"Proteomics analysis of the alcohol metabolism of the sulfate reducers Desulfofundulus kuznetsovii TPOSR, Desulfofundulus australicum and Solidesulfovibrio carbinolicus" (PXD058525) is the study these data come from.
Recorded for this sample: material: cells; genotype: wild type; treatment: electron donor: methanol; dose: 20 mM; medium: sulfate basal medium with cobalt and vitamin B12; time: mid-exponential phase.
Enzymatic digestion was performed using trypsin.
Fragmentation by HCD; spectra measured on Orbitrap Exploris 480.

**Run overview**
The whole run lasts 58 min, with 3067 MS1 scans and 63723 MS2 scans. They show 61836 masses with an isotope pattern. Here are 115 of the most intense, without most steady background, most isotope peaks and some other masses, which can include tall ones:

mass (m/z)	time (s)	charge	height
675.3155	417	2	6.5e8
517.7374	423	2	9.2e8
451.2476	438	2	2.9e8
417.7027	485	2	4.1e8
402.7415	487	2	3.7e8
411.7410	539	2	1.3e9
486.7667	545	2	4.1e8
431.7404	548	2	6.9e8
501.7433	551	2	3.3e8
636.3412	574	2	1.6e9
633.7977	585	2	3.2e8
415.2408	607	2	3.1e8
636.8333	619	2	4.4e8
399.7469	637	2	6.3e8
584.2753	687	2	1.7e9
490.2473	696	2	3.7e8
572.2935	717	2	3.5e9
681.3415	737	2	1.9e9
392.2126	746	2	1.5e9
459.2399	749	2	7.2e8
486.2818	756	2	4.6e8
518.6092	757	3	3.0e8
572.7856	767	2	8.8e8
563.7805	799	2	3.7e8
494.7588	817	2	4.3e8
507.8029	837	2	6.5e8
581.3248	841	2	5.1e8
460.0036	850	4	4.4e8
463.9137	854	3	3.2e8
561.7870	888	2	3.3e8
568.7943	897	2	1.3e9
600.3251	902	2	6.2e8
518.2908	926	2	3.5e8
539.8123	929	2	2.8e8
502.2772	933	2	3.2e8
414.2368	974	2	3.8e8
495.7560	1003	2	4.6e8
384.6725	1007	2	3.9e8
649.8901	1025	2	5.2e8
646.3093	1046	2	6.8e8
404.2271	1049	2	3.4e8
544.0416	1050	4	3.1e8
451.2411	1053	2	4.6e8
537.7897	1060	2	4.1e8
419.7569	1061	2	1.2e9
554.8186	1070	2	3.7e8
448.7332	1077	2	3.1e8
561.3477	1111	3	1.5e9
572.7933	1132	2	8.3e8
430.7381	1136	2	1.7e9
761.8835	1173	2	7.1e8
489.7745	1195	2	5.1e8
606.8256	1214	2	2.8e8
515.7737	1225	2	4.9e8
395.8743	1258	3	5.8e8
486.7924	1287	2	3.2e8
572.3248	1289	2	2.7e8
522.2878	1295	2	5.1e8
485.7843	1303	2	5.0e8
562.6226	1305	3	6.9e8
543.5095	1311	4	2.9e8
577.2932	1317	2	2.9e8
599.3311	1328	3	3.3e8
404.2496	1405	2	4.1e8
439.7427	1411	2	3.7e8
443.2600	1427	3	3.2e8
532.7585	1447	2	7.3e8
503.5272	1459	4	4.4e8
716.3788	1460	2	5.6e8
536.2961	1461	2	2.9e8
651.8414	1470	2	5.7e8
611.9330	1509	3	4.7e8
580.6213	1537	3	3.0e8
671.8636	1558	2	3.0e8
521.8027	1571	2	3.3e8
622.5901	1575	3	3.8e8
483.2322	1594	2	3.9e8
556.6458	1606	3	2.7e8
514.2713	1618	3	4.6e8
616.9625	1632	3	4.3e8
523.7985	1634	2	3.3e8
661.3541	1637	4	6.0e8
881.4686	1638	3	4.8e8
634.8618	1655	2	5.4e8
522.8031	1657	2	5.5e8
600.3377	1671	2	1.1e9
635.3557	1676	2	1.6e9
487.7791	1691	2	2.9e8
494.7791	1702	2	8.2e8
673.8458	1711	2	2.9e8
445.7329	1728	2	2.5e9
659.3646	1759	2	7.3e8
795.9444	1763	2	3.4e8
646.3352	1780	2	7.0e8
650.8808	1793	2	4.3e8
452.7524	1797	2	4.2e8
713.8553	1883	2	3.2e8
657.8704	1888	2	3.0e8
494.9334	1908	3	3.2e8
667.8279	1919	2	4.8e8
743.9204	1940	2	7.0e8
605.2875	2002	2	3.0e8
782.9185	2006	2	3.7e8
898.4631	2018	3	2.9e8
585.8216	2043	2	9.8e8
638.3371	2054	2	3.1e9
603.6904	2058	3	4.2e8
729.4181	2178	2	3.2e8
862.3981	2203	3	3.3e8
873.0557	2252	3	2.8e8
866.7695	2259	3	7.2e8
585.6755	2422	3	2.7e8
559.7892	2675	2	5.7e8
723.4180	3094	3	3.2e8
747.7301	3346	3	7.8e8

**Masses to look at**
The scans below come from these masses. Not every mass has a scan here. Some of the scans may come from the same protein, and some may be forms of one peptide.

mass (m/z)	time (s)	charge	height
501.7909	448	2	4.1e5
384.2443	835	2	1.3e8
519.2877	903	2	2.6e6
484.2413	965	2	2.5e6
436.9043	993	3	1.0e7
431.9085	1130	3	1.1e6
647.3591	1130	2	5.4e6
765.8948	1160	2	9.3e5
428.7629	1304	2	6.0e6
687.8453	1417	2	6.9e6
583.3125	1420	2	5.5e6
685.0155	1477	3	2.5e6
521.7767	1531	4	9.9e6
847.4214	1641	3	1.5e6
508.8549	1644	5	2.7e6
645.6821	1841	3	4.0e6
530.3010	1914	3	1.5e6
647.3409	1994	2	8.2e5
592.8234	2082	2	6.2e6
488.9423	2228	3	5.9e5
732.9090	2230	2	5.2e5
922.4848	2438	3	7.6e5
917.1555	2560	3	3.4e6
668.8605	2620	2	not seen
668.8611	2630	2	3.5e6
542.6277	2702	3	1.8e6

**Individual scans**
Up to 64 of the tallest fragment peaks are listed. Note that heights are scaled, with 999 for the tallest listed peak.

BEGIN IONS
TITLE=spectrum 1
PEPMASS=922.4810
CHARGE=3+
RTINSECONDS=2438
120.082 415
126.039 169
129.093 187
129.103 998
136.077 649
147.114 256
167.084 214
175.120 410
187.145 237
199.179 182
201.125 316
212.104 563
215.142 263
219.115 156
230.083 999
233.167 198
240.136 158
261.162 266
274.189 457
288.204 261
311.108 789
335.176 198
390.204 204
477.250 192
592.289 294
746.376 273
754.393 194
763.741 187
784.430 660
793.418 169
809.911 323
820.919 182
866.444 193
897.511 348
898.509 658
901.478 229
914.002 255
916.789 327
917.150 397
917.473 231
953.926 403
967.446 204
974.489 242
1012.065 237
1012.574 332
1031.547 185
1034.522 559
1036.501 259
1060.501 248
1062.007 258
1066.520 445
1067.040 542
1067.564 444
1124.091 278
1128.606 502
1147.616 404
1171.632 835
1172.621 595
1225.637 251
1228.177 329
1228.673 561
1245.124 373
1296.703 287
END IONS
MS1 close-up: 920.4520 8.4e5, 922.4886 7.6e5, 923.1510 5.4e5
Best match: YM[+15.9949]ISTMNLGLTEVGDKVLPLGQDVR [good, 90%]
Protein: phosphoenolpyruvate carboxykinase (ATP) (C3Y92_12355, A0A4P6HLF3, Solidesulfovibrio carbinolicus)
Peak labels:
m/z 175.120: y1
m/z 274.189: y2
m/z 784.430: y7
m/z 897.511: y8
m/z 1296.703: y12
m/z 898.509: y17^2
m/z 1012.065: y19^2
m/z 1171.632: y22^2
m/z 1228.177: y23^2
m/z 311.108: b2
m/z 916.789: precursor-NH3^3
m/z 136.077: imm(Y)
m/z 1012.574: y19^2 13C
m/z 1228.673: y23^2 13C

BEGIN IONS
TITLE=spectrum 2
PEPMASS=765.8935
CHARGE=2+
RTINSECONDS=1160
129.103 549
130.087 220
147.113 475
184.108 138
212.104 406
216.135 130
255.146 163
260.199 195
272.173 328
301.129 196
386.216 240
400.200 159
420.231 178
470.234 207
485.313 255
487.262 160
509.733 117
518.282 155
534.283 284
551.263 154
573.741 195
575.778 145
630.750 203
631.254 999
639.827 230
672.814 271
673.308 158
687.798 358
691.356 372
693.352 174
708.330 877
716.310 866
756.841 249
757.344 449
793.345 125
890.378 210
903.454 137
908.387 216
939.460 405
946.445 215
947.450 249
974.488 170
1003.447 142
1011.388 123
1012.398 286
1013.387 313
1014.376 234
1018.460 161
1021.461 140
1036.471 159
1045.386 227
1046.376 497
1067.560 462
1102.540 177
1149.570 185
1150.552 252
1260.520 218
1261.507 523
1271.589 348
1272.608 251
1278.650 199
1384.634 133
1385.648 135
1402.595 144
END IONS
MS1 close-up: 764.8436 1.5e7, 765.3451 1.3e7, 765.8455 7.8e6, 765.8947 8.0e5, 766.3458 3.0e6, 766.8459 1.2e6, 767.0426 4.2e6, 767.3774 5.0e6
Best match: RNLAENVSEEELK [good, 90%]
Protein: phosphoenolpyruvate carboxykinase (ATP) (C3Y92_12355, A0A4P6HLF3, Solidesulfovibrio carbinolicus)
Peak labels:
m/z 147.113: y1
m/z 260.199: y2
m/z 518.282: y4
m/z 1271.589: b11
m/z 129.103: y1-H2O
m/z 130.087: y1-NH3

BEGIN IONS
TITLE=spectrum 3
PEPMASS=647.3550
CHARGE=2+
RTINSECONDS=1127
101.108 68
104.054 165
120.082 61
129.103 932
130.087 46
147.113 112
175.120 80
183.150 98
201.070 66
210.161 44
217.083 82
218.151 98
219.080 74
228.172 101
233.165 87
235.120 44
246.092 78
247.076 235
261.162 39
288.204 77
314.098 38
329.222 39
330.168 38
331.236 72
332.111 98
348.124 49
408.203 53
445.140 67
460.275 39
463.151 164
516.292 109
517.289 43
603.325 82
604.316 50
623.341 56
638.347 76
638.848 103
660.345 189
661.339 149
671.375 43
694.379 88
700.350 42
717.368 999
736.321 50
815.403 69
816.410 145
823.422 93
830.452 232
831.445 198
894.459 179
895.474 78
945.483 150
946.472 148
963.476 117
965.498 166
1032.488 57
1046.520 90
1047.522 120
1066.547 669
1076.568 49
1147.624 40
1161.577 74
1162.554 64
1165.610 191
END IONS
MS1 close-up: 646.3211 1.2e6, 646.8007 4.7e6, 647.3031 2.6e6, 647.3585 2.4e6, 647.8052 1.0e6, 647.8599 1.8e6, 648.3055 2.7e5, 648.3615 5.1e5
Best match: KVTAAEAYELAK [good, 90%]
Protein: phosphoenolpyruvate carboxykinase (ATP) (C3Y92_12355, A0A4P6HLF3, Solidesulfovibrio carbinolicus)
Peak labels:
m/z 147.113: y1
m/z 218.151: y2
m/z 331.236: y3
m/z 460.275: y4
m/z 623.341: y5
m/z 694.379: y6
m/z 823.422: y7
m/z 894.459: y8
m/z 965.498: y9
m/z 1066.547: y10
m/z 1165.610: y11
m/z 228.172: b2
m/z 329.222: b3
m/z 671.375: b7
m/z 963.476: b9
m/z 1076.568: b10
m/z 129.103: y1-H2O
m/z 130.087: y1-NH3
m/z 210.161: b2-H2O
m/z 101.108: a1
m/z 638.347: precursor-H2O^2
m/z 638.848: precursor-NH3^2

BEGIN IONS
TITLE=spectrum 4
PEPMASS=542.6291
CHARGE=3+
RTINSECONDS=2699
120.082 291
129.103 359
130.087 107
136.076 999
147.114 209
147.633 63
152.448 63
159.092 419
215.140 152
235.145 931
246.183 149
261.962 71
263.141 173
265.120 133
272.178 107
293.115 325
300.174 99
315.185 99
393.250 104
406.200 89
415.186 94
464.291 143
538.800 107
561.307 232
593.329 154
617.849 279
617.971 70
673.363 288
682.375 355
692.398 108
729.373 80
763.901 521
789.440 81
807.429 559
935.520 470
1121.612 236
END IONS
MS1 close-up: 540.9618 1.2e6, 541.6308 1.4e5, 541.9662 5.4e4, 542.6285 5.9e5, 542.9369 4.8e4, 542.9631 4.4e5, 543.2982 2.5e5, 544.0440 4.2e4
Best match: VYELWKDVEAFVK [firm, 99%]
Protein: phosphoenolpyruvate carboxykinase (ATP) (C3Y92_12355, A0A4P6HLF3, Solidesulfovibrio carbinolicus)
Peak labels:
m/z 147.114: y1
m/z 246.183: y2
m/z 393.250: y3
m/z 464.291: y4
m/z 593.329: y5
m/z 692.398: y6
m/z 807.429: y7
m/z 935.520: y8
m/z 1121.612: y9
m/z 561.307: y9^2
m/z 617.849: y10^2
m/z 682.375: y11^2
m/z 763.901: y12^2
m/z 263.141: b2
m/z 129.103: y1-H2O
m/z 130.087: y1-NH3
m/z 673.363: y11-H2O^2
m/z 235.145: a2
m/z 265.120: internal YE-CO
m/z 272.178: internal LW-CO
m/z 293.115: internal YE
m/z 300.174: internal LW
m/z 315.185: internal WK
m/z 406.200: internal YEL
m/z 415.186: internal DVEA
m/z 120.082: imm(F)
m/z 136.076: imm(Y)
m/z 159.092: imm(W)

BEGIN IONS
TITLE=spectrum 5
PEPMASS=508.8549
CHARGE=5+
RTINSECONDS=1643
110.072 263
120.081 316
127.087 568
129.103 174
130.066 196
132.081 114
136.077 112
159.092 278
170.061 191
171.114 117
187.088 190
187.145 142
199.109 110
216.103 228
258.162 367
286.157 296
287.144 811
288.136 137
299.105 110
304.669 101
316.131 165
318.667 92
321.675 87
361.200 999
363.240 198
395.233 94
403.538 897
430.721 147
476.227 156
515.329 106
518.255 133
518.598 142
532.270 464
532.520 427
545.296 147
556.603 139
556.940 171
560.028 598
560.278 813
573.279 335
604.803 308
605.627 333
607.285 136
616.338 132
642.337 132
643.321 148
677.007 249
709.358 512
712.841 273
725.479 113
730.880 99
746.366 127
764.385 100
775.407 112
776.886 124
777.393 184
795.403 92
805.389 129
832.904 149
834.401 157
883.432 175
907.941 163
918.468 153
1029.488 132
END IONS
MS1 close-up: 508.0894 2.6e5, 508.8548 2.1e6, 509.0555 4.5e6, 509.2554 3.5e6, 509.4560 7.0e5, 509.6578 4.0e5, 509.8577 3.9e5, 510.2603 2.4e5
Best match: VWEPTLFDKTDSRPTGHPDWR [firm, 98%]
Protein: phosphoenolpyruvate carboxykinase (ATP) (C3Y92_12355, A0A4P6HLF3, Solidesulfovibrio carbinolicus)
Peak labels:
m/z 361.200: y2
m/z 476.227: y3
m/z 573.279: y4
m/z 287.144: y4^2
m/z 604.803: y10^2
m/z 403.538: y10^3
m/z 712.841: y12^2
m/z 776.886: y13^2
m/z 834.401: y14^2
m/z 556.603: y14^3
m/z 907.941: y15^2
m/z 605.627: y15^3
m/z 643.321: y16^3
m/z 677.007: y17^3
m/z 709.358: y18^3
m/z 286.157: b2
m/z 258.162: a2
m/z 171.114: internal PT-CO
m/z 199.109: internal PT
m/z 288.136: internal WE-CO
m/z 316.131: internal WE
m/z 110.072: imm(H)
m/z 120.081: imm(F)
m/z 159.092: imm(W)
m/z 556.940: y14^3 13C
m/z 777.393: y13^2 13C

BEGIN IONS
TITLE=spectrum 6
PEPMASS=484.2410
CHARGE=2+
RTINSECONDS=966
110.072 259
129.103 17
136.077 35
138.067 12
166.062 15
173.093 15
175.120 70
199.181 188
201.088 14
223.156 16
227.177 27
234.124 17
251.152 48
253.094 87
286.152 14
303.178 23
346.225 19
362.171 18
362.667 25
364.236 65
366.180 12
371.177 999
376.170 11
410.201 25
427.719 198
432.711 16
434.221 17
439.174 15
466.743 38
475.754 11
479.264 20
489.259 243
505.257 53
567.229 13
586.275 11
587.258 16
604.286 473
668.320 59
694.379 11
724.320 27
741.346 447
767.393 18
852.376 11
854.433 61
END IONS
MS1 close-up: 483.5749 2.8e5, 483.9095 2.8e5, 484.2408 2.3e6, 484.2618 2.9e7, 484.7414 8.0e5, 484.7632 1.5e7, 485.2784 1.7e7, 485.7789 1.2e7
Best match: EAVYAMQR [good, 90%]
Protein: phosphoenolpyruvate carboxykinase (ATP) (C3Y92_12355, A0A4P6HLF3, Solidesulfovibrio carbinolicus)
Peak labels:
m/z 175.120: y1
m/z 303.178: y2
m/z 434.221: y3
m/z 505.257: y4
m/z 668.320: y5
m/z 767.393: y6
m/z 201.088: b2
m/z 286.152: y2-NH3
m/z 173.093: a2
m/z 136.077: imm(Y)
Looks chimeric with: LLHDWQR, 2+, precursor 484.26. Ions: b2 227.177, b3 364.236, b4 479.264, y3 489.259, y4 604.286, y5 741.346, y6 854.433

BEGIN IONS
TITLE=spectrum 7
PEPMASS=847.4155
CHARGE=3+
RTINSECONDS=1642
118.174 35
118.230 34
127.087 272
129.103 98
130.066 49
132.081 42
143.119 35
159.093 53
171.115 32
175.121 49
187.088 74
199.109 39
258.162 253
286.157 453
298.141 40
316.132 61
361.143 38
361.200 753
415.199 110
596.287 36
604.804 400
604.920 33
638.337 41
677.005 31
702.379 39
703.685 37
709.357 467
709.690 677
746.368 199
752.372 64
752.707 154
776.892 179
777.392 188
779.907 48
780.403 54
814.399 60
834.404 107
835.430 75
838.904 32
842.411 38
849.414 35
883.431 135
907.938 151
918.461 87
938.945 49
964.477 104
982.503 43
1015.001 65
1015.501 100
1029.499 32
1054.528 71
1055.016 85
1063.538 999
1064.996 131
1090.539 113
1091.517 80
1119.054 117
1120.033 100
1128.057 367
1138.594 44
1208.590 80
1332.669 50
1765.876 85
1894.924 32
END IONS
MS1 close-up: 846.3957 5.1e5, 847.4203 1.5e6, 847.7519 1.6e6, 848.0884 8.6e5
Same neutral mass as scan 5, at another charge and at about the same time. The peaks in common include that scan's b2, y2, y10^2, y13^2, y14^2, y15^2 and y18^3.
Best match: VWEPTLFDKTDSRPTGHPDWR [good, 90%]
Protein: phosphoenolpyruvate carboxykinase (ATP) (C3Y92_12355, A0A4P6HLF3, Solidesulfovibrio carbinolicus)
Peak labels:
m/z 175.121: y1
m/z 361.200: y2
m/z 1208.590: y10
m/z 604.804: y10^2
m/z 776.892: y13^2
m/z 834.404: y14^2
m/z 907.938: y15^2
m/z 964.477: y16^2
m/z 1015.001: y17^2
m/z 1063.538: y18^2
m/z 709.357: y18^3
m/z 1128.057: y19^2
m/z 752.372: y19^3
m/z 814.399: y20^3
m/z 286.157: b2
m/z 415.199: b3
m/z 1332.669: b11
m/z 1090.539: b19^2
m/z 596.287: y10-NH3^2
m/z 1054.528: y18-H2O^2
m/z 1055.016: y18-NH3^2
m/z 1119.054: y19-H2O^2
m/z 258.162: a2
m/z 171.115: internal PT-CO
m/z 199.109: internal PT
m/z 316.132: internal WE
m/z 159.093: imm(W)
m/z 709.690: y18^3 13C
m/z 752.707: y19^3 13C
m/z 777.392: y13^2 13C
m/z 1015.501: y17^2 13C

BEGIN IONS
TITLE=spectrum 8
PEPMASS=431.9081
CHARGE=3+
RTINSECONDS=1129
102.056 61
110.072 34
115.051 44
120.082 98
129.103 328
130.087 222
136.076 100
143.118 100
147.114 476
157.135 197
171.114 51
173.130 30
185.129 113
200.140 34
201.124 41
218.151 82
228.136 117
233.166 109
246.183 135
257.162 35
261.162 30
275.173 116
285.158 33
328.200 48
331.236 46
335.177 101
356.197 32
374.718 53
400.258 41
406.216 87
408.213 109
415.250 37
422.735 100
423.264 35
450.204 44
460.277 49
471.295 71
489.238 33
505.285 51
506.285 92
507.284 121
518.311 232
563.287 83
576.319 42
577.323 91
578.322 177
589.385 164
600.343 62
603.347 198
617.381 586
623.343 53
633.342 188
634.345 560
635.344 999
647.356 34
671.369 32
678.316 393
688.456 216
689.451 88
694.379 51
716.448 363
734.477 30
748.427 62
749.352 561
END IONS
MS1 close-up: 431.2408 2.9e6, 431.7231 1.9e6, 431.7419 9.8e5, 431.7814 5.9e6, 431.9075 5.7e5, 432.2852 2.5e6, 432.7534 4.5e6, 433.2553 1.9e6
The same neutral mass as scan 3, in a different charge state and at about the same time. Recurring here: that scan's y1, y2, y3, y4, y5 and y6.
Best match: KVTAAEAYELAK [good, 90%]
Protein: phosphoenolpyruvate carboxykinase (ATP) (C3Y92_12355, A0A4P6HLF3, Solidesulfovibrio carbinolicus)
Peak labels:
m/z 147.114: y1
m/z 218.151: y2
m/z 331.236: y3
m/z 460.277: y4
m/z 623.343: y5
m/z 694.379: y6
m/z 400.258: b4
m/z 471.295: b5
m/z 600.343: b6
m/z 129.103: y1-H2O
m/z 130.087: y1-NH3
m/z 200.140: y2-H2O
m/z 201.124: y2-NH3
m/z 647.356: precursor^2
m/z 102.056: imm(E)
m/z 136.076: imm(Y)
Looks chimeric with: GGLGAVMGAK, 2+, precursor 430.74. Ions: b2 115.051, b3 228.136, y3 275.173, b4 285.158, b5 356.197, y4 406.216, y5 505.285, y6 576.319, y7 633.342

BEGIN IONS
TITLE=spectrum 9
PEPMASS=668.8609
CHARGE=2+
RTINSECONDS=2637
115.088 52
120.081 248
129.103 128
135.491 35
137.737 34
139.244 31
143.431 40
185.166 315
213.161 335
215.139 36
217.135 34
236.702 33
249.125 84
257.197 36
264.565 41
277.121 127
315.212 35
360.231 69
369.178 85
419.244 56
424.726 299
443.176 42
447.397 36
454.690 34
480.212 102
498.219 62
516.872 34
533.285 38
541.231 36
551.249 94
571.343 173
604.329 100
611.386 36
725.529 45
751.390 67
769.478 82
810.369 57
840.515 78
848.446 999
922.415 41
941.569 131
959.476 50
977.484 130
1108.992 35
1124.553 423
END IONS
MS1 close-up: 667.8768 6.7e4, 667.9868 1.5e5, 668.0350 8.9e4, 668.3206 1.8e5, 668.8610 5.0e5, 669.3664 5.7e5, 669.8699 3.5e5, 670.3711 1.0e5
Best match: LVFEPFANPFR [firm, 99%]
Protein: phosphoenolpyruvate carboxykinase (ATP) (C3Y92_12355, A0A4P6HLF3, Solidesulfovibrio carbinolicus)
Peak labels:
m/z 419.244: y3
m/z 533.285: y4
m/z 604.329: y5
m/z 751.390: y6
m/z 848.446: y7
m/z 424.726: y7^2
m/z 977.484: y8
m/z 1124.553: y9
m/z 213.161: b2
m/z 360.231: b3
m/z 959.476: y8-H2O
m/z 185.166: a2
m/z 249.125: internal FE-CO
m/z 277.121: internal FE
m/z 120.081: imm(F)

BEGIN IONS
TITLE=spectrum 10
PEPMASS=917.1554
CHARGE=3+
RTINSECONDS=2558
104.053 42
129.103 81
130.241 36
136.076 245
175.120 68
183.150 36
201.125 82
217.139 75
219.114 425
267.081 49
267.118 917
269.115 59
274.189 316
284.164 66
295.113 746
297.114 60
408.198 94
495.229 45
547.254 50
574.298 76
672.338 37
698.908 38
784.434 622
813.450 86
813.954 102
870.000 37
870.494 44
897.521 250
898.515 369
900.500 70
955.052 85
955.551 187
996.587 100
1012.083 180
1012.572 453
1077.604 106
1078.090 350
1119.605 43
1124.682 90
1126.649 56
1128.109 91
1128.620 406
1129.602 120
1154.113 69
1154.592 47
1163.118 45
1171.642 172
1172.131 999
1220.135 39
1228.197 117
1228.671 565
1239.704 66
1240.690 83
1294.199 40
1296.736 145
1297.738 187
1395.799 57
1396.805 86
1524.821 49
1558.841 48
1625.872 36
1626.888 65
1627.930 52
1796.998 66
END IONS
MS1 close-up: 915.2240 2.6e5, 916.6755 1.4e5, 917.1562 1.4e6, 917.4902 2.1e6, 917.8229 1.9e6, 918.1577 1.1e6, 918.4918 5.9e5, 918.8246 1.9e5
Compared with scan 1, the neutral mass is about 15.98 Da lighter. The peaks in common include that scan's y1, y2, y7, y8, y17^2 and y22^2.
Best match: YMISTMNLGLTEVGDKVLPLGQDVR [firm, 99%]
Protein: phosphoenolpyruvate carboxykinase (ATP) (C3Y92_12355, A0A4P6HLF3, Solidesulfovibrio carbinolicus)
Peak labels:
m/z 175.120: y1
m/z 274.189: y2
m/z 574.298: y5
m/z 784.434: y7
m/z 897.521: y8
m/z 996.587: y9
m/z 1124.682: y10
m/z 1239.704: y11
m/z 1296.736: y12
m/z 1395.799: y13
m/z 1625.872: y15
m/z 813.450: y15^2
m/z 870.000: y16^2
m/z 898.515: y17^2
m/z 955.052: y18^2
m/z 1077.604: y20^2
m/z 1128.109: y21^2
m/z 1171.642: y22^2
m/z 295.113: b2
m/z 408.198: b3
m/z 495.229: b4
m/z 1119.605: y21-NH3^2
m/z 1163.118: y22-NH3^2
m/z 267.118: a2
m/z 201.125: internal IS
m/z 104.053: imm(M)
m/z 136.076: imm(Y)
m/z 813.954: y15^2 13C
m/z 955.551: y18^2 13C
m/z 1297.738: y12 13C
m/z 1396.805: y13 13C
m/z 1626.888: y15 13C

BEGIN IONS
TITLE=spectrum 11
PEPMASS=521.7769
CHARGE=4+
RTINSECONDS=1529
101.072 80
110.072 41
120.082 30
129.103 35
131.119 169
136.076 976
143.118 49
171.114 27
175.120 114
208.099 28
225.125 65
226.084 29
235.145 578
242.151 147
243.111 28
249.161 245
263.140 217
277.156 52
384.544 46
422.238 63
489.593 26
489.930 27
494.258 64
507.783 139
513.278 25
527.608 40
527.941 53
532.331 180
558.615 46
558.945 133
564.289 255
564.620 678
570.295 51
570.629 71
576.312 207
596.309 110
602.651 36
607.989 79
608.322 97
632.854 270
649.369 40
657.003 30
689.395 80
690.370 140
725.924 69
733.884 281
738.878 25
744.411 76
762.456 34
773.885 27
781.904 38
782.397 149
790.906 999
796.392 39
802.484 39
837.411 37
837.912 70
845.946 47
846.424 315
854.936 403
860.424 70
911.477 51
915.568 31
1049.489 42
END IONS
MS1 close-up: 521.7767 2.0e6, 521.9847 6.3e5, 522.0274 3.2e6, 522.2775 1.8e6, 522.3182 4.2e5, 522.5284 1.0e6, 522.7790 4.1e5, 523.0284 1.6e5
Best match: VYLQNSDLHNRPDLLMR [firm, 99%]
Protein: phosphoenolpyruvate carboxykinase (ATP) (C3Y92_12355, A0A4P6HLF3, Solidesulfovibrio carbinolicus)
Peak labels:
m/z 175.120: y1
m/z 532.331: y4
m/z 744.411: y6
m/z 507.783: y8^2
m/z 576.312: y9^2
m/z 384.544: y9^3
m/z 632.854: y10^2
m/z 422.238: y10^3
m/z 690.370: y11^2
m/z 733.884: y12^2
m/z 489.593: y12^3
m/z 790.906: y13^2
m/z 527.608: y13^3
m/z 854.936: y14^2
m/z 570.295: y14^3
m/z 911.477: y15^2
m/z 607.989: y15^3
m/z 263.140: b2
m/z 781.904: y13-H2O^2
m/z 782.397: y13-NH3^2
m/z 846.424: y14-NH3^2
m/z 235.145: a2
m/z 242.151: internal LQ
m/z 243.111: internal QN
m/z 249.161: internal YL-CO
m/z 277.156: internal YL
m/z 101.072: imm(Q)
m/z 110.072: imm(H)
m/z 136.076: imm(Y)
m/z 489.930: y12^3 13C
m/z 527.941: y13^3 13C
m/z 570.629: y14^3 13C
m/z 608.322: y15^3 13C
Looks chimeric with: LGVEHIIISADIKR, 3+, precursor 521.98. Ions: b2 171.114, b6 649.369, y6 689.395, b7 762.456, y7 802.484, y8 915.568

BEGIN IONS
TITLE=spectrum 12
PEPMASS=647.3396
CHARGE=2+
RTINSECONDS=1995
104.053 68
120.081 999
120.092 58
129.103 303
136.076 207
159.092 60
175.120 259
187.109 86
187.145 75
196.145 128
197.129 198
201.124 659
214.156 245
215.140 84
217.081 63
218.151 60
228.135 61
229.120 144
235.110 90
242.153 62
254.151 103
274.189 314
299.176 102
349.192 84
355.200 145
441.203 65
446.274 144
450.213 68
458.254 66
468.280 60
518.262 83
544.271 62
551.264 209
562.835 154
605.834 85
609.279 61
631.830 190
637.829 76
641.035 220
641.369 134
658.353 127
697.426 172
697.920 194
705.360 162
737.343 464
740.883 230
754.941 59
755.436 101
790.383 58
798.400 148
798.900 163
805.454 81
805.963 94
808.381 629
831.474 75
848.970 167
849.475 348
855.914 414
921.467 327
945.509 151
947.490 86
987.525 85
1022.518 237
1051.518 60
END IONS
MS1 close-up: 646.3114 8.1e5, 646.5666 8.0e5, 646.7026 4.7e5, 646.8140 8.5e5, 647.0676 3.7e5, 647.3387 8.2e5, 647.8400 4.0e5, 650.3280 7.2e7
Best match: GTLTLAWTSGMR [firm, 99%]
Protein: phosphoenolpyruvate carboxykinase (ATP) (C3Y92_12355, A0A4P6HLF3, Solidesulfovibrio carbinolicus)
Peak labels:
m/z 175.120: y1
m/z 450.213: y4
m/z 551.264: y5
m/z 737.343: y6
m/z 808.381: y7
m/z 921.467: y8
m/z 1022.518: y9
m/z 254.151: b3-H2O
m/z 355.200: b4-H2O
m/z 468.280: b5-H2O
m/z 104.053: imm(M)
m/z 159.092: imm(W)

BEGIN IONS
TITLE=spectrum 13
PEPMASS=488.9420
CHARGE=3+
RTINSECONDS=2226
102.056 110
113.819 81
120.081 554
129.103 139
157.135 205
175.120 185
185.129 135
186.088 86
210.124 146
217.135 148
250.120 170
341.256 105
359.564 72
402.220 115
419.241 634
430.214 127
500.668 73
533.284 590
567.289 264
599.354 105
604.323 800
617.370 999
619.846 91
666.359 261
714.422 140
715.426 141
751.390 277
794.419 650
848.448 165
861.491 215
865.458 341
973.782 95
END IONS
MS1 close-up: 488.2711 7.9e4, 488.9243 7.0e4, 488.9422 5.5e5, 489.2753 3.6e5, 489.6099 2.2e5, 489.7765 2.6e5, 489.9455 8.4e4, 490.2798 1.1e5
Relative to scan 9, the neutral mass is about 128.10 Da heavier. Shared peaks include scan 9's y3, y4, y5, y6 and y7. Moved by the same mass: scan 9's b2 to 341.256 (b3 here).
Best match: KLVFEPFANPFR [firm, 99%]
Protein: phosphoenolpyruvate carboxykinase (ATP) (C3Y92_12355, A0A4P6HLF3, Solidesulfovibrio carbinolicus)
Peak labels:
m/z 175.120: y1
m/z 419.241: y3
m/z 210.124: y3^2
m/z 533.284: y4
m/z 604.323: y5
m/z 751.390: y6
m/z 848.448: y7
m/z 341.256: b3
m/z 617.370: b5
m/z 714.422: b6
m/z 861.491: b7
m/z 402.220: y3-NH3
m/z 599.354: b5-H2O
m/z 186.088: internal AN
m/z 430.214: internal PFAN
m/z 102.056: imm(E)
m/z 120.081: imm(F)

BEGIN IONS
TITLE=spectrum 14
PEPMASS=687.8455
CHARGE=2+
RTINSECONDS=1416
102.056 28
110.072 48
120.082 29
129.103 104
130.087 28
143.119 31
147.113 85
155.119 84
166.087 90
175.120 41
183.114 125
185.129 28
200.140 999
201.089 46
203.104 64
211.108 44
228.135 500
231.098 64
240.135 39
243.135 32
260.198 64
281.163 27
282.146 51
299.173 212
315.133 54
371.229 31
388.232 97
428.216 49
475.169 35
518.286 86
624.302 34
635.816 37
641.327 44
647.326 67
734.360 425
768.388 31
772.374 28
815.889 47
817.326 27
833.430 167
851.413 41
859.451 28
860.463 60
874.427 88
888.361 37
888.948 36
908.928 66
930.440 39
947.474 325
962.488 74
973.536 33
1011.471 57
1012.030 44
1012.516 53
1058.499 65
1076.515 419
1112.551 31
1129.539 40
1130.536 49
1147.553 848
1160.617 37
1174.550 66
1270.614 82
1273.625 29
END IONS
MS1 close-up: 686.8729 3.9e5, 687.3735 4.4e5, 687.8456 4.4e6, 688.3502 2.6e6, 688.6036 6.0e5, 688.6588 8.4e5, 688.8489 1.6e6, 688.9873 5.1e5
Compared with scan 2, this peptide measures about 156.10 Da lighter. Recurring here: that scan's y1, y2 and y4.
Best match: NLAENVSEEELK [firm, 99%]
Protein: phosphoenolpyruvate carboxykinase (ATP) (C3Y92_12355, A0A4P6HLF3, Solidesulfovibrio carbinolicus)
Peak labels:
m/z 147.113: y1
m/z 260.198: y2
m/z 518.286: y4
m/z 647.326: y5
m/z 734.360: y6
m/z 833.430: y7
m/z 947.474: y8
m/z 1076.515: y9
m/z 1147.553: y10
m/z 228.135: b2
m/z 299.173: b3
m/z 428.216: b4
m/z 641.327: b6
m/z 129.103: y1-H2O
m/z 130.087: y1-NH3
m/z 371.229: y3-H2O
m/z 930.440: y8-NH3
m/z 1058.499: y9-H2O
m/z 1129.539: y10-H2O
m/z 1130.536: y10-NH3
m/z 211.108: b2-NH3
m/z 281.163: b3-H2O
m/z 282.146: b3-NH3
m/z 624.302: b6-NH3
m/z 200.140: a2
m/z 185.129: internal LA
m/z 201.089: internal AE
m/z 243.135: internal EL
m/z 315.133: internal AEN
m/z 475.169: internal SEEE
m/z 102.056: imm(E)

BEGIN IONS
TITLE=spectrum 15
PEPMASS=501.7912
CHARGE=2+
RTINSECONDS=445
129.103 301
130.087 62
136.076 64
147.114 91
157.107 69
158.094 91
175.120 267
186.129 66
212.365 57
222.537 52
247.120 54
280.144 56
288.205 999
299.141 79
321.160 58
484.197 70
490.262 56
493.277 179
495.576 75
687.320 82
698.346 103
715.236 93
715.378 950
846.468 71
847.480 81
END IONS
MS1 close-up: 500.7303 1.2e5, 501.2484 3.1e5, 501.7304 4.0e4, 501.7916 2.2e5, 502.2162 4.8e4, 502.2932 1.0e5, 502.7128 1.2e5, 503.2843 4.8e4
Best match: RKVESDLR [fair, 80%]; else none of these [speculative, 20%]
Protein: phosphoenolpyruvate carboxykinase (ATP) (C3Y92_12355, A0A4P6HLF3, Solidesulfovibrio carbinolicus), if the peptide is right
Peak labels:
m/z 175.120: y1
m/z 288.205: y2
m/z 490.262: y4
m/z 846.468: y7
m/z 715.378: b6
m/z 157.107: y1-H2O
m/z 158.094: y1-NH3
m/z 698.346: b6-NH3
m/z 493.277: precursor-NH3^2

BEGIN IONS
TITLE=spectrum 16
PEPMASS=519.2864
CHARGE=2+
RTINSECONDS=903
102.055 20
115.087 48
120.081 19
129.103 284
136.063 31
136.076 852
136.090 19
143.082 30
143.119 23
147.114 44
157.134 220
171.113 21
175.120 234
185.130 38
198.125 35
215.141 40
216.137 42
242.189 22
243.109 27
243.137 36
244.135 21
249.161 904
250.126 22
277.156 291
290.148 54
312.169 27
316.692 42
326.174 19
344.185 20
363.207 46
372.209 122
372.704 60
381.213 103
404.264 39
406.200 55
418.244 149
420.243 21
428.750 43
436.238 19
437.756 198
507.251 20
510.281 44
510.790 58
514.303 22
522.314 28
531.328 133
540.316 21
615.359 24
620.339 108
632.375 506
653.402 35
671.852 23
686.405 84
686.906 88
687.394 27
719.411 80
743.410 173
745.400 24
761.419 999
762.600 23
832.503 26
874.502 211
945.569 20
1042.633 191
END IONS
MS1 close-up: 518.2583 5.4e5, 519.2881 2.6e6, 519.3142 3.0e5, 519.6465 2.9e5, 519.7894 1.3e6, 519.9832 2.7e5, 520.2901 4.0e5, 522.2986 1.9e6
Best match: YLETLKDR [firm, 99%]
Protein: phosphoenolpyruvate carboxykinase (ATP) (C3Y92_12355, A0A4P6HLF3, Solidesulfovibrio carbinolicus)
Peak labels:
m/z 175.120: y1
m/z 290.148: y2
m/z 418.244: y3
m/z 531.328: y4
m/z 632.375: y5
m/z 316.692: y5^2
m/z 761.419: y6
m/z 381.213: y6^2
m/z 874.502: y7
m/z 437.756: y7^2
m/z 277.156: b2
m/z 406.200: b3
m/z 507.251: b4
m/z 620.339: b5
m/z 514.303: y4-NH3
m/z 743.410: y6-H2O
m/z 372.209: y6-H2O^2
m/z 372.704: y6-NH3^2
m/z 428.750: y7-H2O^2
m/z 249.161: a2
m/z 510.281: precursor-H2O^2
m/z 215.141: internal TL
m/z 242.189: internal LK
m/z 243.137: internal LE
m/z 326.174: internal LET-H2O
m/z 344.185: internal LET
m/z 102.055: imm(E)
m/z 136.076: imm(Y)

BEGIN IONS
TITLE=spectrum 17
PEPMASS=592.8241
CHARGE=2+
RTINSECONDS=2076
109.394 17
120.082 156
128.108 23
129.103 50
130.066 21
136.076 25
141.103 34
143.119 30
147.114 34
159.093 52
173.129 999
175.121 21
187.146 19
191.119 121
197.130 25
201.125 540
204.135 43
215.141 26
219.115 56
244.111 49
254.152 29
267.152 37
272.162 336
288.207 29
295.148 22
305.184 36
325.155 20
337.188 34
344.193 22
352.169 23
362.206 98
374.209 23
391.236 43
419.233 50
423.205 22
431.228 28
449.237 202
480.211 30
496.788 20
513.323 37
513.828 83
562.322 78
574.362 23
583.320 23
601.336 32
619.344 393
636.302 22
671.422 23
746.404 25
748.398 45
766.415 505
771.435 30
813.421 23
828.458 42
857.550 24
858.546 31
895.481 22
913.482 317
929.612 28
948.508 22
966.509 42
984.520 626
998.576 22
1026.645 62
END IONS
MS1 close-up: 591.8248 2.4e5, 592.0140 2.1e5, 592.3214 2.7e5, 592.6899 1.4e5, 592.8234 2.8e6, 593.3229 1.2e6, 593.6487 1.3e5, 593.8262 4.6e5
Best match: SIAFFGLSGTGK [firm, 99%]
Protein: phosphoenolpyruvate carboxykinase (ATP) (C3Y92_12355, A0A4P6HLF3, Solidesulfovibrio carbinolicus)
Peak labels:
m/z 147.114: y1
m/z 204.135: y2
m/z 305.184: y3
m/z 362.206: y4
m/z 449.237: y5
m/z 562.322: y6
m/z 619.344: y7
m/z 766.415: y8
m/z 913.482: y9
m/z 984.520: y10
m/z 201.125: b2
m/z 272.162: b3
m/z 419.233: b4
m/z 129.103: y1-H2O
m/z 344.193: y4-H2O
m/z 431.228: y5-H2O
m/z 601.336: y7-H2O
m/z 748.398: y8-H2O
m/z 966.509: y10-H2O
m/z 254.152: b3-H2O
m/z 173.129: a2
m/z 391.236: a4
m/z 191.119: internal AF-CO
m/z 219.115: internal AF
m/z 267.152: internal FF-CO
m/z 295.148: internal FF
m/z 352.169: internal FFG
m/z 423.205: internal AFFG
m/z 120.082: imm(F)

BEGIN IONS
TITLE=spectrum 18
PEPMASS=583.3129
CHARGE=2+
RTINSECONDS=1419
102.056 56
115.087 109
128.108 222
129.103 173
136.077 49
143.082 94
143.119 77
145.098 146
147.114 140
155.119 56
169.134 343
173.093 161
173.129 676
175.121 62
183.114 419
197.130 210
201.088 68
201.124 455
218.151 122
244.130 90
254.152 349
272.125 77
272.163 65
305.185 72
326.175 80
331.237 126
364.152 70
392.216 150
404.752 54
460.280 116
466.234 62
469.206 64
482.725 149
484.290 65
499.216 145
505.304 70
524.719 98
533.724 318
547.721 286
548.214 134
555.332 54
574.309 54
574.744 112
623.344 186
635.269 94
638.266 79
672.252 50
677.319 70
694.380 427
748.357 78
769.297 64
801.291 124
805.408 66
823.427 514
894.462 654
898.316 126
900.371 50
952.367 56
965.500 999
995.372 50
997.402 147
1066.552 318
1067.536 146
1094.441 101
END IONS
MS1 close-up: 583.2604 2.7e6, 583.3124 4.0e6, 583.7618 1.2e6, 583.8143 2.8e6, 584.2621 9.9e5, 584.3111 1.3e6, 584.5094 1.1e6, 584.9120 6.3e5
Compared with scan 3, the neutral mass is about 128.08 Da lighter. Shared peaks include scan 3's y3, y4, y5, y6, y7, y8, y9 and y10.
Best match: VTAAEAYELAK [firm, 99%]
Protein: phosphoenolpyruvate carboxykinase (ATP) (C3Y92_12355, A0A4P6HLF3, Solidesulfovibrio carbinolicus)
Peak labels:
m/z 147.114: y1
m/z 218.151: y2
m/z 331.237: y3
m/z 460.280: y4
m/z 623.344: y5
m/z 694.380: y6
m/z 823.427: y7
m/z 894.462: y8
m/z 965.500: y9
m/z 1066.552: y10
m/z 201.124: b2
m/z 272.163: b3
m/z 129.103: y1-H2O
m/z 805.408: y7-H2O
m/z 183.114: b2-H2O
m/z 254.152: b3-H2O
m/z 173.129: a2
m/z 574.309: precursor-H2O^2
m/z 115.087: internal AA-CO
m/z 143.082: internal AA
m/z 145.098: internal TA-CO
m/z 173.093: internal TA
m/z 201.088: internal AE
m/z 244.130: internal TAA
m/z 272.125: internal AAE
m/z 364.152: internal EAY
m/z 102.056: imm(E)
m/z 136.077: imm(Y)

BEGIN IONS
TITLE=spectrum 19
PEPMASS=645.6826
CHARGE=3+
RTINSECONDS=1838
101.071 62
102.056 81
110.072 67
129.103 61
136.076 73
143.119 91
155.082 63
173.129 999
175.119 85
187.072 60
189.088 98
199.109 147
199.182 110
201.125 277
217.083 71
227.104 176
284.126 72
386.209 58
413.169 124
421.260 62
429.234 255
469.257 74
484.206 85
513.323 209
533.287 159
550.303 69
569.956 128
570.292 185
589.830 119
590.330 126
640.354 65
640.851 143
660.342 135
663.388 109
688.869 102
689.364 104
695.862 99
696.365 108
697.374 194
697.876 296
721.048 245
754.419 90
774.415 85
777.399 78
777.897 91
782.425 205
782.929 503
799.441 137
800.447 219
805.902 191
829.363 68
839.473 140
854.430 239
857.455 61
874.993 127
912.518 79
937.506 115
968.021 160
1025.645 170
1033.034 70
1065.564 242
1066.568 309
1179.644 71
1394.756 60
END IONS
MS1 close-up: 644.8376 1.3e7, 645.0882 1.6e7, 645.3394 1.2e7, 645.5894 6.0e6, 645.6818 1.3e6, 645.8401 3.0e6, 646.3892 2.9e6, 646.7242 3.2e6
Best match: LLPGYAALYDPSRVENR at M+1 [good, 90%]
Protein: phosphoenolpyruvate carboxykinase (ATP) (C3Y92_12355, A0A4P6HLF3, Solidesulfovibrio carbinolicus)
Peak labels:
m/z 175.119: y1
m/z 857.455: y7
m/z 429.234: y7^2
m/z 660.342: y11^2
m/z 695.862: y12^2
m/z 777.399: y13^2
m/z 805.902: y14^2
m/z 854.430: y15^2
m/z 569.956: y15^3
m/z 199.182: a2
m/z 102.056: imm(E)
m/z 136.076: imm(Y)
m/z 570.292: y15^3 13C
m/z 696.365: y12^2 13C
m/z 777.897: y13^2 13C

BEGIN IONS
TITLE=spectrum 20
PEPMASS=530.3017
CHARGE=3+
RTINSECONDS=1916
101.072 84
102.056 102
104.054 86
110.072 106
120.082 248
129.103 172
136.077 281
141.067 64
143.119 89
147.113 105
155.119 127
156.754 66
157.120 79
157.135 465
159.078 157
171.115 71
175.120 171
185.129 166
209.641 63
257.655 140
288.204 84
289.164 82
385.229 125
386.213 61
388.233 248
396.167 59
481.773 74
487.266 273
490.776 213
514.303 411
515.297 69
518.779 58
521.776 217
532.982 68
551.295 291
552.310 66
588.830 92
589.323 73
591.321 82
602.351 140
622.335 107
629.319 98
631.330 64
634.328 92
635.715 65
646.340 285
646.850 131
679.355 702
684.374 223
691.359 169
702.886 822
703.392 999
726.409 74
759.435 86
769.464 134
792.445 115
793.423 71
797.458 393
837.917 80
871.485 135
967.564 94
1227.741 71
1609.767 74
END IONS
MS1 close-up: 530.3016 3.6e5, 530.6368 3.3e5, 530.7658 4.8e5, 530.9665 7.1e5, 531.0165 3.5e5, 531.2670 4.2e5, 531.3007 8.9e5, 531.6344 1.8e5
Best match: ALIDRDLLGAYVNR [firm, 99%]
Protein: phosphoenolpyruvate carboxykinase (ATP) (C3Y92_12355, A0A4P6HLF3, Solidesulfovibrio carbinolicus)
Peak labels:
m/z 175.120: y1
m/z 289.164: y2
m/z 388.233: y3
m/z 551.295: y4
m/z 622.335: y5
m/z 679.355: y6
m/z 792.445: y7
m/z 588.830: y10^2
m/z 646.340: y11^2
m/z 702.886: y12^2
m/z 759.435: y13^2
m/z 185.129: b2
m/z 684.374: b6
m/z 797.458: b7
m/z 967.564: b9
m/z 552.310: b5-NH3
m/z 157.135: a2
m/z 769.464: a7
m/z 143.119: internal LG-CO
m/z 171.115: internal LG
m/z 136.077: imm(Y)
m/z 703.392: y12^2 13C

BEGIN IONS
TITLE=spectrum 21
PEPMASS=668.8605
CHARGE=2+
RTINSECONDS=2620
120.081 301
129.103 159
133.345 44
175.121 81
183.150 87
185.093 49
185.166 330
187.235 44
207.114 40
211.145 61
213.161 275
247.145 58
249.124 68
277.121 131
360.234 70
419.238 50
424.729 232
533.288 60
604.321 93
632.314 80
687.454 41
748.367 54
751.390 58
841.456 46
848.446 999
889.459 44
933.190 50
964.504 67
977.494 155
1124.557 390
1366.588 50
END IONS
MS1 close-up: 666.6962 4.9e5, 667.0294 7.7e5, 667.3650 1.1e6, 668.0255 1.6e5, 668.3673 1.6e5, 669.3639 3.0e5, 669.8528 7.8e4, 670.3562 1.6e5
The same precursor as scan 9 and at about the same time. Recurring here: that scan's y3, y4, y5, y6, y7, y7^2, y8 and y9.
Best match: LVFEPFANPFR [firm, 99%]
Protein: phosphoenolpyruvate carboxykinase (ATP) (C3Y92_12355, A0A4P6HLF3, Solidesulfovibrio carbinolicus)
Peak labels:
m/z 175.121: y1
m/z 419.238: y3
m/z 533.288: y4
m/z 604.321: y5
m/z 751.390: y6
m/z 848.446: y7
m/z 424.729: y7^2
m/z 977.494: y8
m/z 1124.557: y9
m/z 213.161: b2
m/z 360.234: b3
m/z 185.166: a2
m/z 247.145: internal VF
m/z 249.124: internal FE-CO
m/z 277.121: internal FE
m/z 120.081: imm(F)

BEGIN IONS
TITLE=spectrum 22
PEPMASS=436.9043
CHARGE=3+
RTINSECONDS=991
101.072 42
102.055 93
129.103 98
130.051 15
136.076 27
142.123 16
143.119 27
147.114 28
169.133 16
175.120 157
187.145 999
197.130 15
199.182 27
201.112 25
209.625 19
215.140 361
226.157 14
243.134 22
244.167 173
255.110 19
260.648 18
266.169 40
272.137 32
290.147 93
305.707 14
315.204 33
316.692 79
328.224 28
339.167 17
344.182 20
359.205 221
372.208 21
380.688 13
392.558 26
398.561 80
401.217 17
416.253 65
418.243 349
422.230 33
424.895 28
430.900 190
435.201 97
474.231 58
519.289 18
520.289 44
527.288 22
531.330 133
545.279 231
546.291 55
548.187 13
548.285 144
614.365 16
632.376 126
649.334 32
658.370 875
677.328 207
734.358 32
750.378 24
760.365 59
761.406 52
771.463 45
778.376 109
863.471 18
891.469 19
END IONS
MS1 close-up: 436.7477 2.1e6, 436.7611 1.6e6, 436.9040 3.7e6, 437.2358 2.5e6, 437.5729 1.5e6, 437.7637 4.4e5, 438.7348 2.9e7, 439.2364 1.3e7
Compared with scan 16, this peptide measures about 271.13 Da heavier. Shared peaks include scan 16's y1, y2, y3, y4, y5 and y5^2. Moved by the same mass: that scan's b2 to 548.285 (b4 here), b3 to 677.328 (b5 here), b4 to 778.376 (b6 here), b5 to 891.469 (b7 here).
Best match: DRYLETLKDR [firm, 99%]
Protein: phosphoenolpyruvate carboxykinase (ATP) (C3Y92_12355, A0A4P6HLF3, Solidesulfovibrio carbinolicus)
Peak labels:
m/z 175.120: y1
m/z 290.147: y2
m/z 418.243: y3
m/z 209.625: y3^2
m/z 531.330: y4
m/z 266.169: y4^2
m/z 632.376: y5
m/z 316.692: y5^2
m/z 519.289: y8^2
m/z 398.561: y9^3
m/z 272.137: b2
m/z 435.201: b3
m/z 548.285: b4
m/z 677.328: b5
m/z 339.167: b5^2
m/z 778.376: b6
m/z 891.469: b7
m/z 401.217: y3-NH3
m/z 201.112: y3-NH3^2
m/z 614.365: y5-H2O
m/z 372.208: y6-H2O^2
m/z 255.110: b2-NH3
m/z 760.365: b6-H2O
m/z 380.688: b6-H2O^2
m/z 520.289: a4
m/z 649.334: a5
m/z 750.378: a6
m/z 863.471: a7
m/z 430.900: precursor-H2O^3
m/z 344.182: internal LET
m/z 102.055: imm(E)
m/z 136.076: imm(Y)
Looks chimeric with: TLLETAPK, 2+, precursor 436.76. Ions: y1 147.114, b2 215.140, y2 244.167, y3 315.204, b3 328.224, y4 416.253, y7 771.463

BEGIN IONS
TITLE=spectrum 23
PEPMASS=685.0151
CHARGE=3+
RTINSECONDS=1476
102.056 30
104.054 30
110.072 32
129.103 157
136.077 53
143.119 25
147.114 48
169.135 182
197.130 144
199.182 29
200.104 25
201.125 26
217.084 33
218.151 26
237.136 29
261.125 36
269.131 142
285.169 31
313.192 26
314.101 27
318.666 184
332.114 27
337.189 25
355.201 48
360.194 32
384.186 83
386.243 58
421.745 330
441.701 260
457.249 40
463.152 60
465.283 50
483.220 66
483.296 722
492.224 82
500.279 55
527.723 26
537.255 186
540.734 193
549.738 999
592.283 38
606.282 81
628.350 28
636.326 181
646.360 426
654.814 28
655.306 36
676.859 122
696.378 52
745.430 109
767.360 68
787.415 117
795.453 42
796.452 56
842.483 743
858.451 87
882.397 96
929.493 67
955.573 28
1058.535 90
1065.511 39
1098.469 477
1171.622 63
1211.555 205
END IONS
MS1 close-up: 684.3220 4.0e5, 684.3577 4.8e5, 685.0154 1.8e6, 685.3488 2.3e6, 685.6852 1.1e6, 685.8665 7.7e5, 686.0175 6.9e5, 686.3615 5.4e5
Best match: RQHDVMDTDLPVYPPAAK [firm, 99%]
Protein: phosphoenolpyruvate carboxykinase (ATP) (C3Y92_12355, A0A4P6HLF3, Solidesulfovibrio carbinolicus)
Peak labels:
m/z 147.114: y1
m/z 218.151: y2
m/z 386.243: y4
m/z 483.296: y5
m/z 646.360: y6
m/z 745.430: y7
m/z 842.483: y8
m/z 421.745: y8^2
m/z 955.573: y9
m/z 285.169: b2
m/z 537.255: b4
m/z 269.131: b4^2
m/z 636.326: b5
m/z 318.666: b5^2
m/z 767.360: b6
m/z 384.186: b6^2
m/z 882.397: b7
m/z 441.701: b7^2
m/z 492.224: b8^2
m/z 1098.469: b9
m/z 549.738: b9^2
m/z 1211.555: b10
m/z 606.282: b10^2
m/z 654.814: b11^2
m/z 129.103: y1-H2O
m/z 201.125: y2-NH3
m/z 483.220: b8-H2O^2
m/z 540.734: b9-H2O^2
m/z 169.135: internal PV-CO
m/z 197.130: internal PV
m/z 217.084: internal DT
m/z 261.125: internal YP
m/z 337.189: internal PPAA
m/z 360.194: internal PVY
m/z 457.249: internal PVYP
m/z 463.152: internal MDTD
m/z 104.054: imm(M)
m/z 110.072: imm(H)
m/z 136.077: imm(Y)
Looks chimeric with: QAIEAAGMVPVER, 2+, precursor 685.86. Ions: b2 200.104, y7 787.415, y8 858.451, y9 929.493, y10 1058.535, y11 1171.622

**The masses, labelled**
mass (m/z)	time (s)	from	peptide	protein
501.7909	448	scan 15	RKVESDLR (uncertain)	phosphoenolpyruvate carboxykinase (ATP) (A0A4P6HLF3), if the peptide is right
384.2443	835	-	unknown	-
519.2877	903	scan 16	YLETLKDR	phosphoenolpyruvate carboxykinase (ATP) (A0A4P6HLF3)
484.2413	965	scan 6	EAVYAMQR	phosphoenolpyruvate carboxykinase (ATP) (A0A4P6HLF3)
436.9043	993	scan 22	DRYLETLKDR	phosphoenolpyruvate carboxykinase (ATP) (A0A4P6HLF3)
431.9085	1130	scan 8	KVTAAEAYELAK	phosphoenolpyruvate carboxykinase (ATP) (A0A4P6HLF3)
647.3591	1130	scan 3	KVTAAEAYELAK	phosphoenolpyruvate carboxykinase (ATP) (A0A4P6HLF3)
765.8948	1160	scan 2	RNLAENVSEEELK	phosphoenolpyruvate carboxykinase (ATP) (A0A4P6HLF3)
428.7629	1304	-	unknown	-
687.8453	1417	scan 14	NLAENVSEEELK	phosphoenolpyruvate carboxykinase (ATP) (A0A4P6HLF3)
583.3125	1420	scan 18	VTAAEAYELAK	phosphoenolpyruvate carboxykinase (ATP) (A0A4P6HLF3)
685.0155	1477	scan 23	RQHDVMDTDLPVYPPAAK	phosphoenolpyruvate carboxykinase (ATP) (A0A4P6HLF3)
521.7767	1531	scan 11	VYLQNSDLHNRPDLLMR	phosphoenolpyruvate carboxykinase (ATP) (A0A4P6HLF3)
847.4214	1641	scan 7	VWEPTLFDKTDSRPTGHPDWR	phosphoenolpyruvate carboxykinase (ATP) (A0A4P6HLF3)
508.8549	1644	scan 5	VWEPTLFDKTDSRPTGHPDWR	phosphoenolpyruvate carboxykinase (ATP) (A0A4P6HLF3)
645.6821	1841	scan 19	LLPGYAALYDPSRVENR at M+1	phosphoenolpyruvate carboxykinase (ATP) (A0A4P6HLF3)
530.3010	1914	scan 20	ALIDRDLLGAYVNR	phosphoenolpyruvate carboxykinase (ATP) (A0A4P6HLF3)
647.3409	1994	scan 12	GTLTLAWTSGMR	phosphoenolpyruvate carboxykinase (ATP) (A0A4P6HLF3)
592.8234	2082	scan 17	SIAFFGLSGTGK	phosphoenolpyruvate carboxykinase (ATP) (A0A4P6HLF3)
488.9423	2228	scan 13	KLVFEPFANPFR	phosphoenolpyruvate carboxykinase (ATP) (A0A4P6HLF3)
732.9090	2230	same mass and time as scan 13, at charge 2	KLVFEPFANPFR	phosphoenolpyruvate carboxykinase (ATP) (A0A4P6HLF3)
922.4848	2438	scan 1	YM[+15.9949]ISTMNLGLTEVGDKVLPLGQDVR	phosphoenolpyruvate carboxykinase (ATP) (A0A4P6HLF3)
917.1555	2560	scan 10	YMISTMNLGLTEVGDKVLPLGQDVR	phosphoenolpyruvate carboxykinase (ATP) (A0A4P6HLF3)
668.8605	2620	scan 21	LVFEPFANPFR	phosphoenolpyruvate carboxykinase (ATP) (A0A4P6HLF3)
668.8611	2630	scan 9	LVFEPFANPFR	phosphoenolpyruvate carboxykinase (ATP) (A0A4P6HLF3)
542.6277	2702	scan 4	VYELWKDVEAFVK	phosphoenolpyruvate carboxykinase (ATP) (A0A4P6HLF3)

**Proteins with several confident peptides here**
- Scans 1, 2, 3, 4, 5, 6, 7, 8, 9, 10, 11, 12, 13, 14, 16, 17, 18, 19, 20, 21, 22 and 23: 18 peptides of phosphoenolpyruvate carboxykinase (ATP) (C3Y92_12355, A0A4P6HLF3, Solidesulfovibrio carbinolicus). These scans cover residues 35-64, 110-117, 224-235, 265-276, 314-359, 365-378, 417-454, 520-546 and 552-568 of its 577 residues. Scan 15 may belong here too.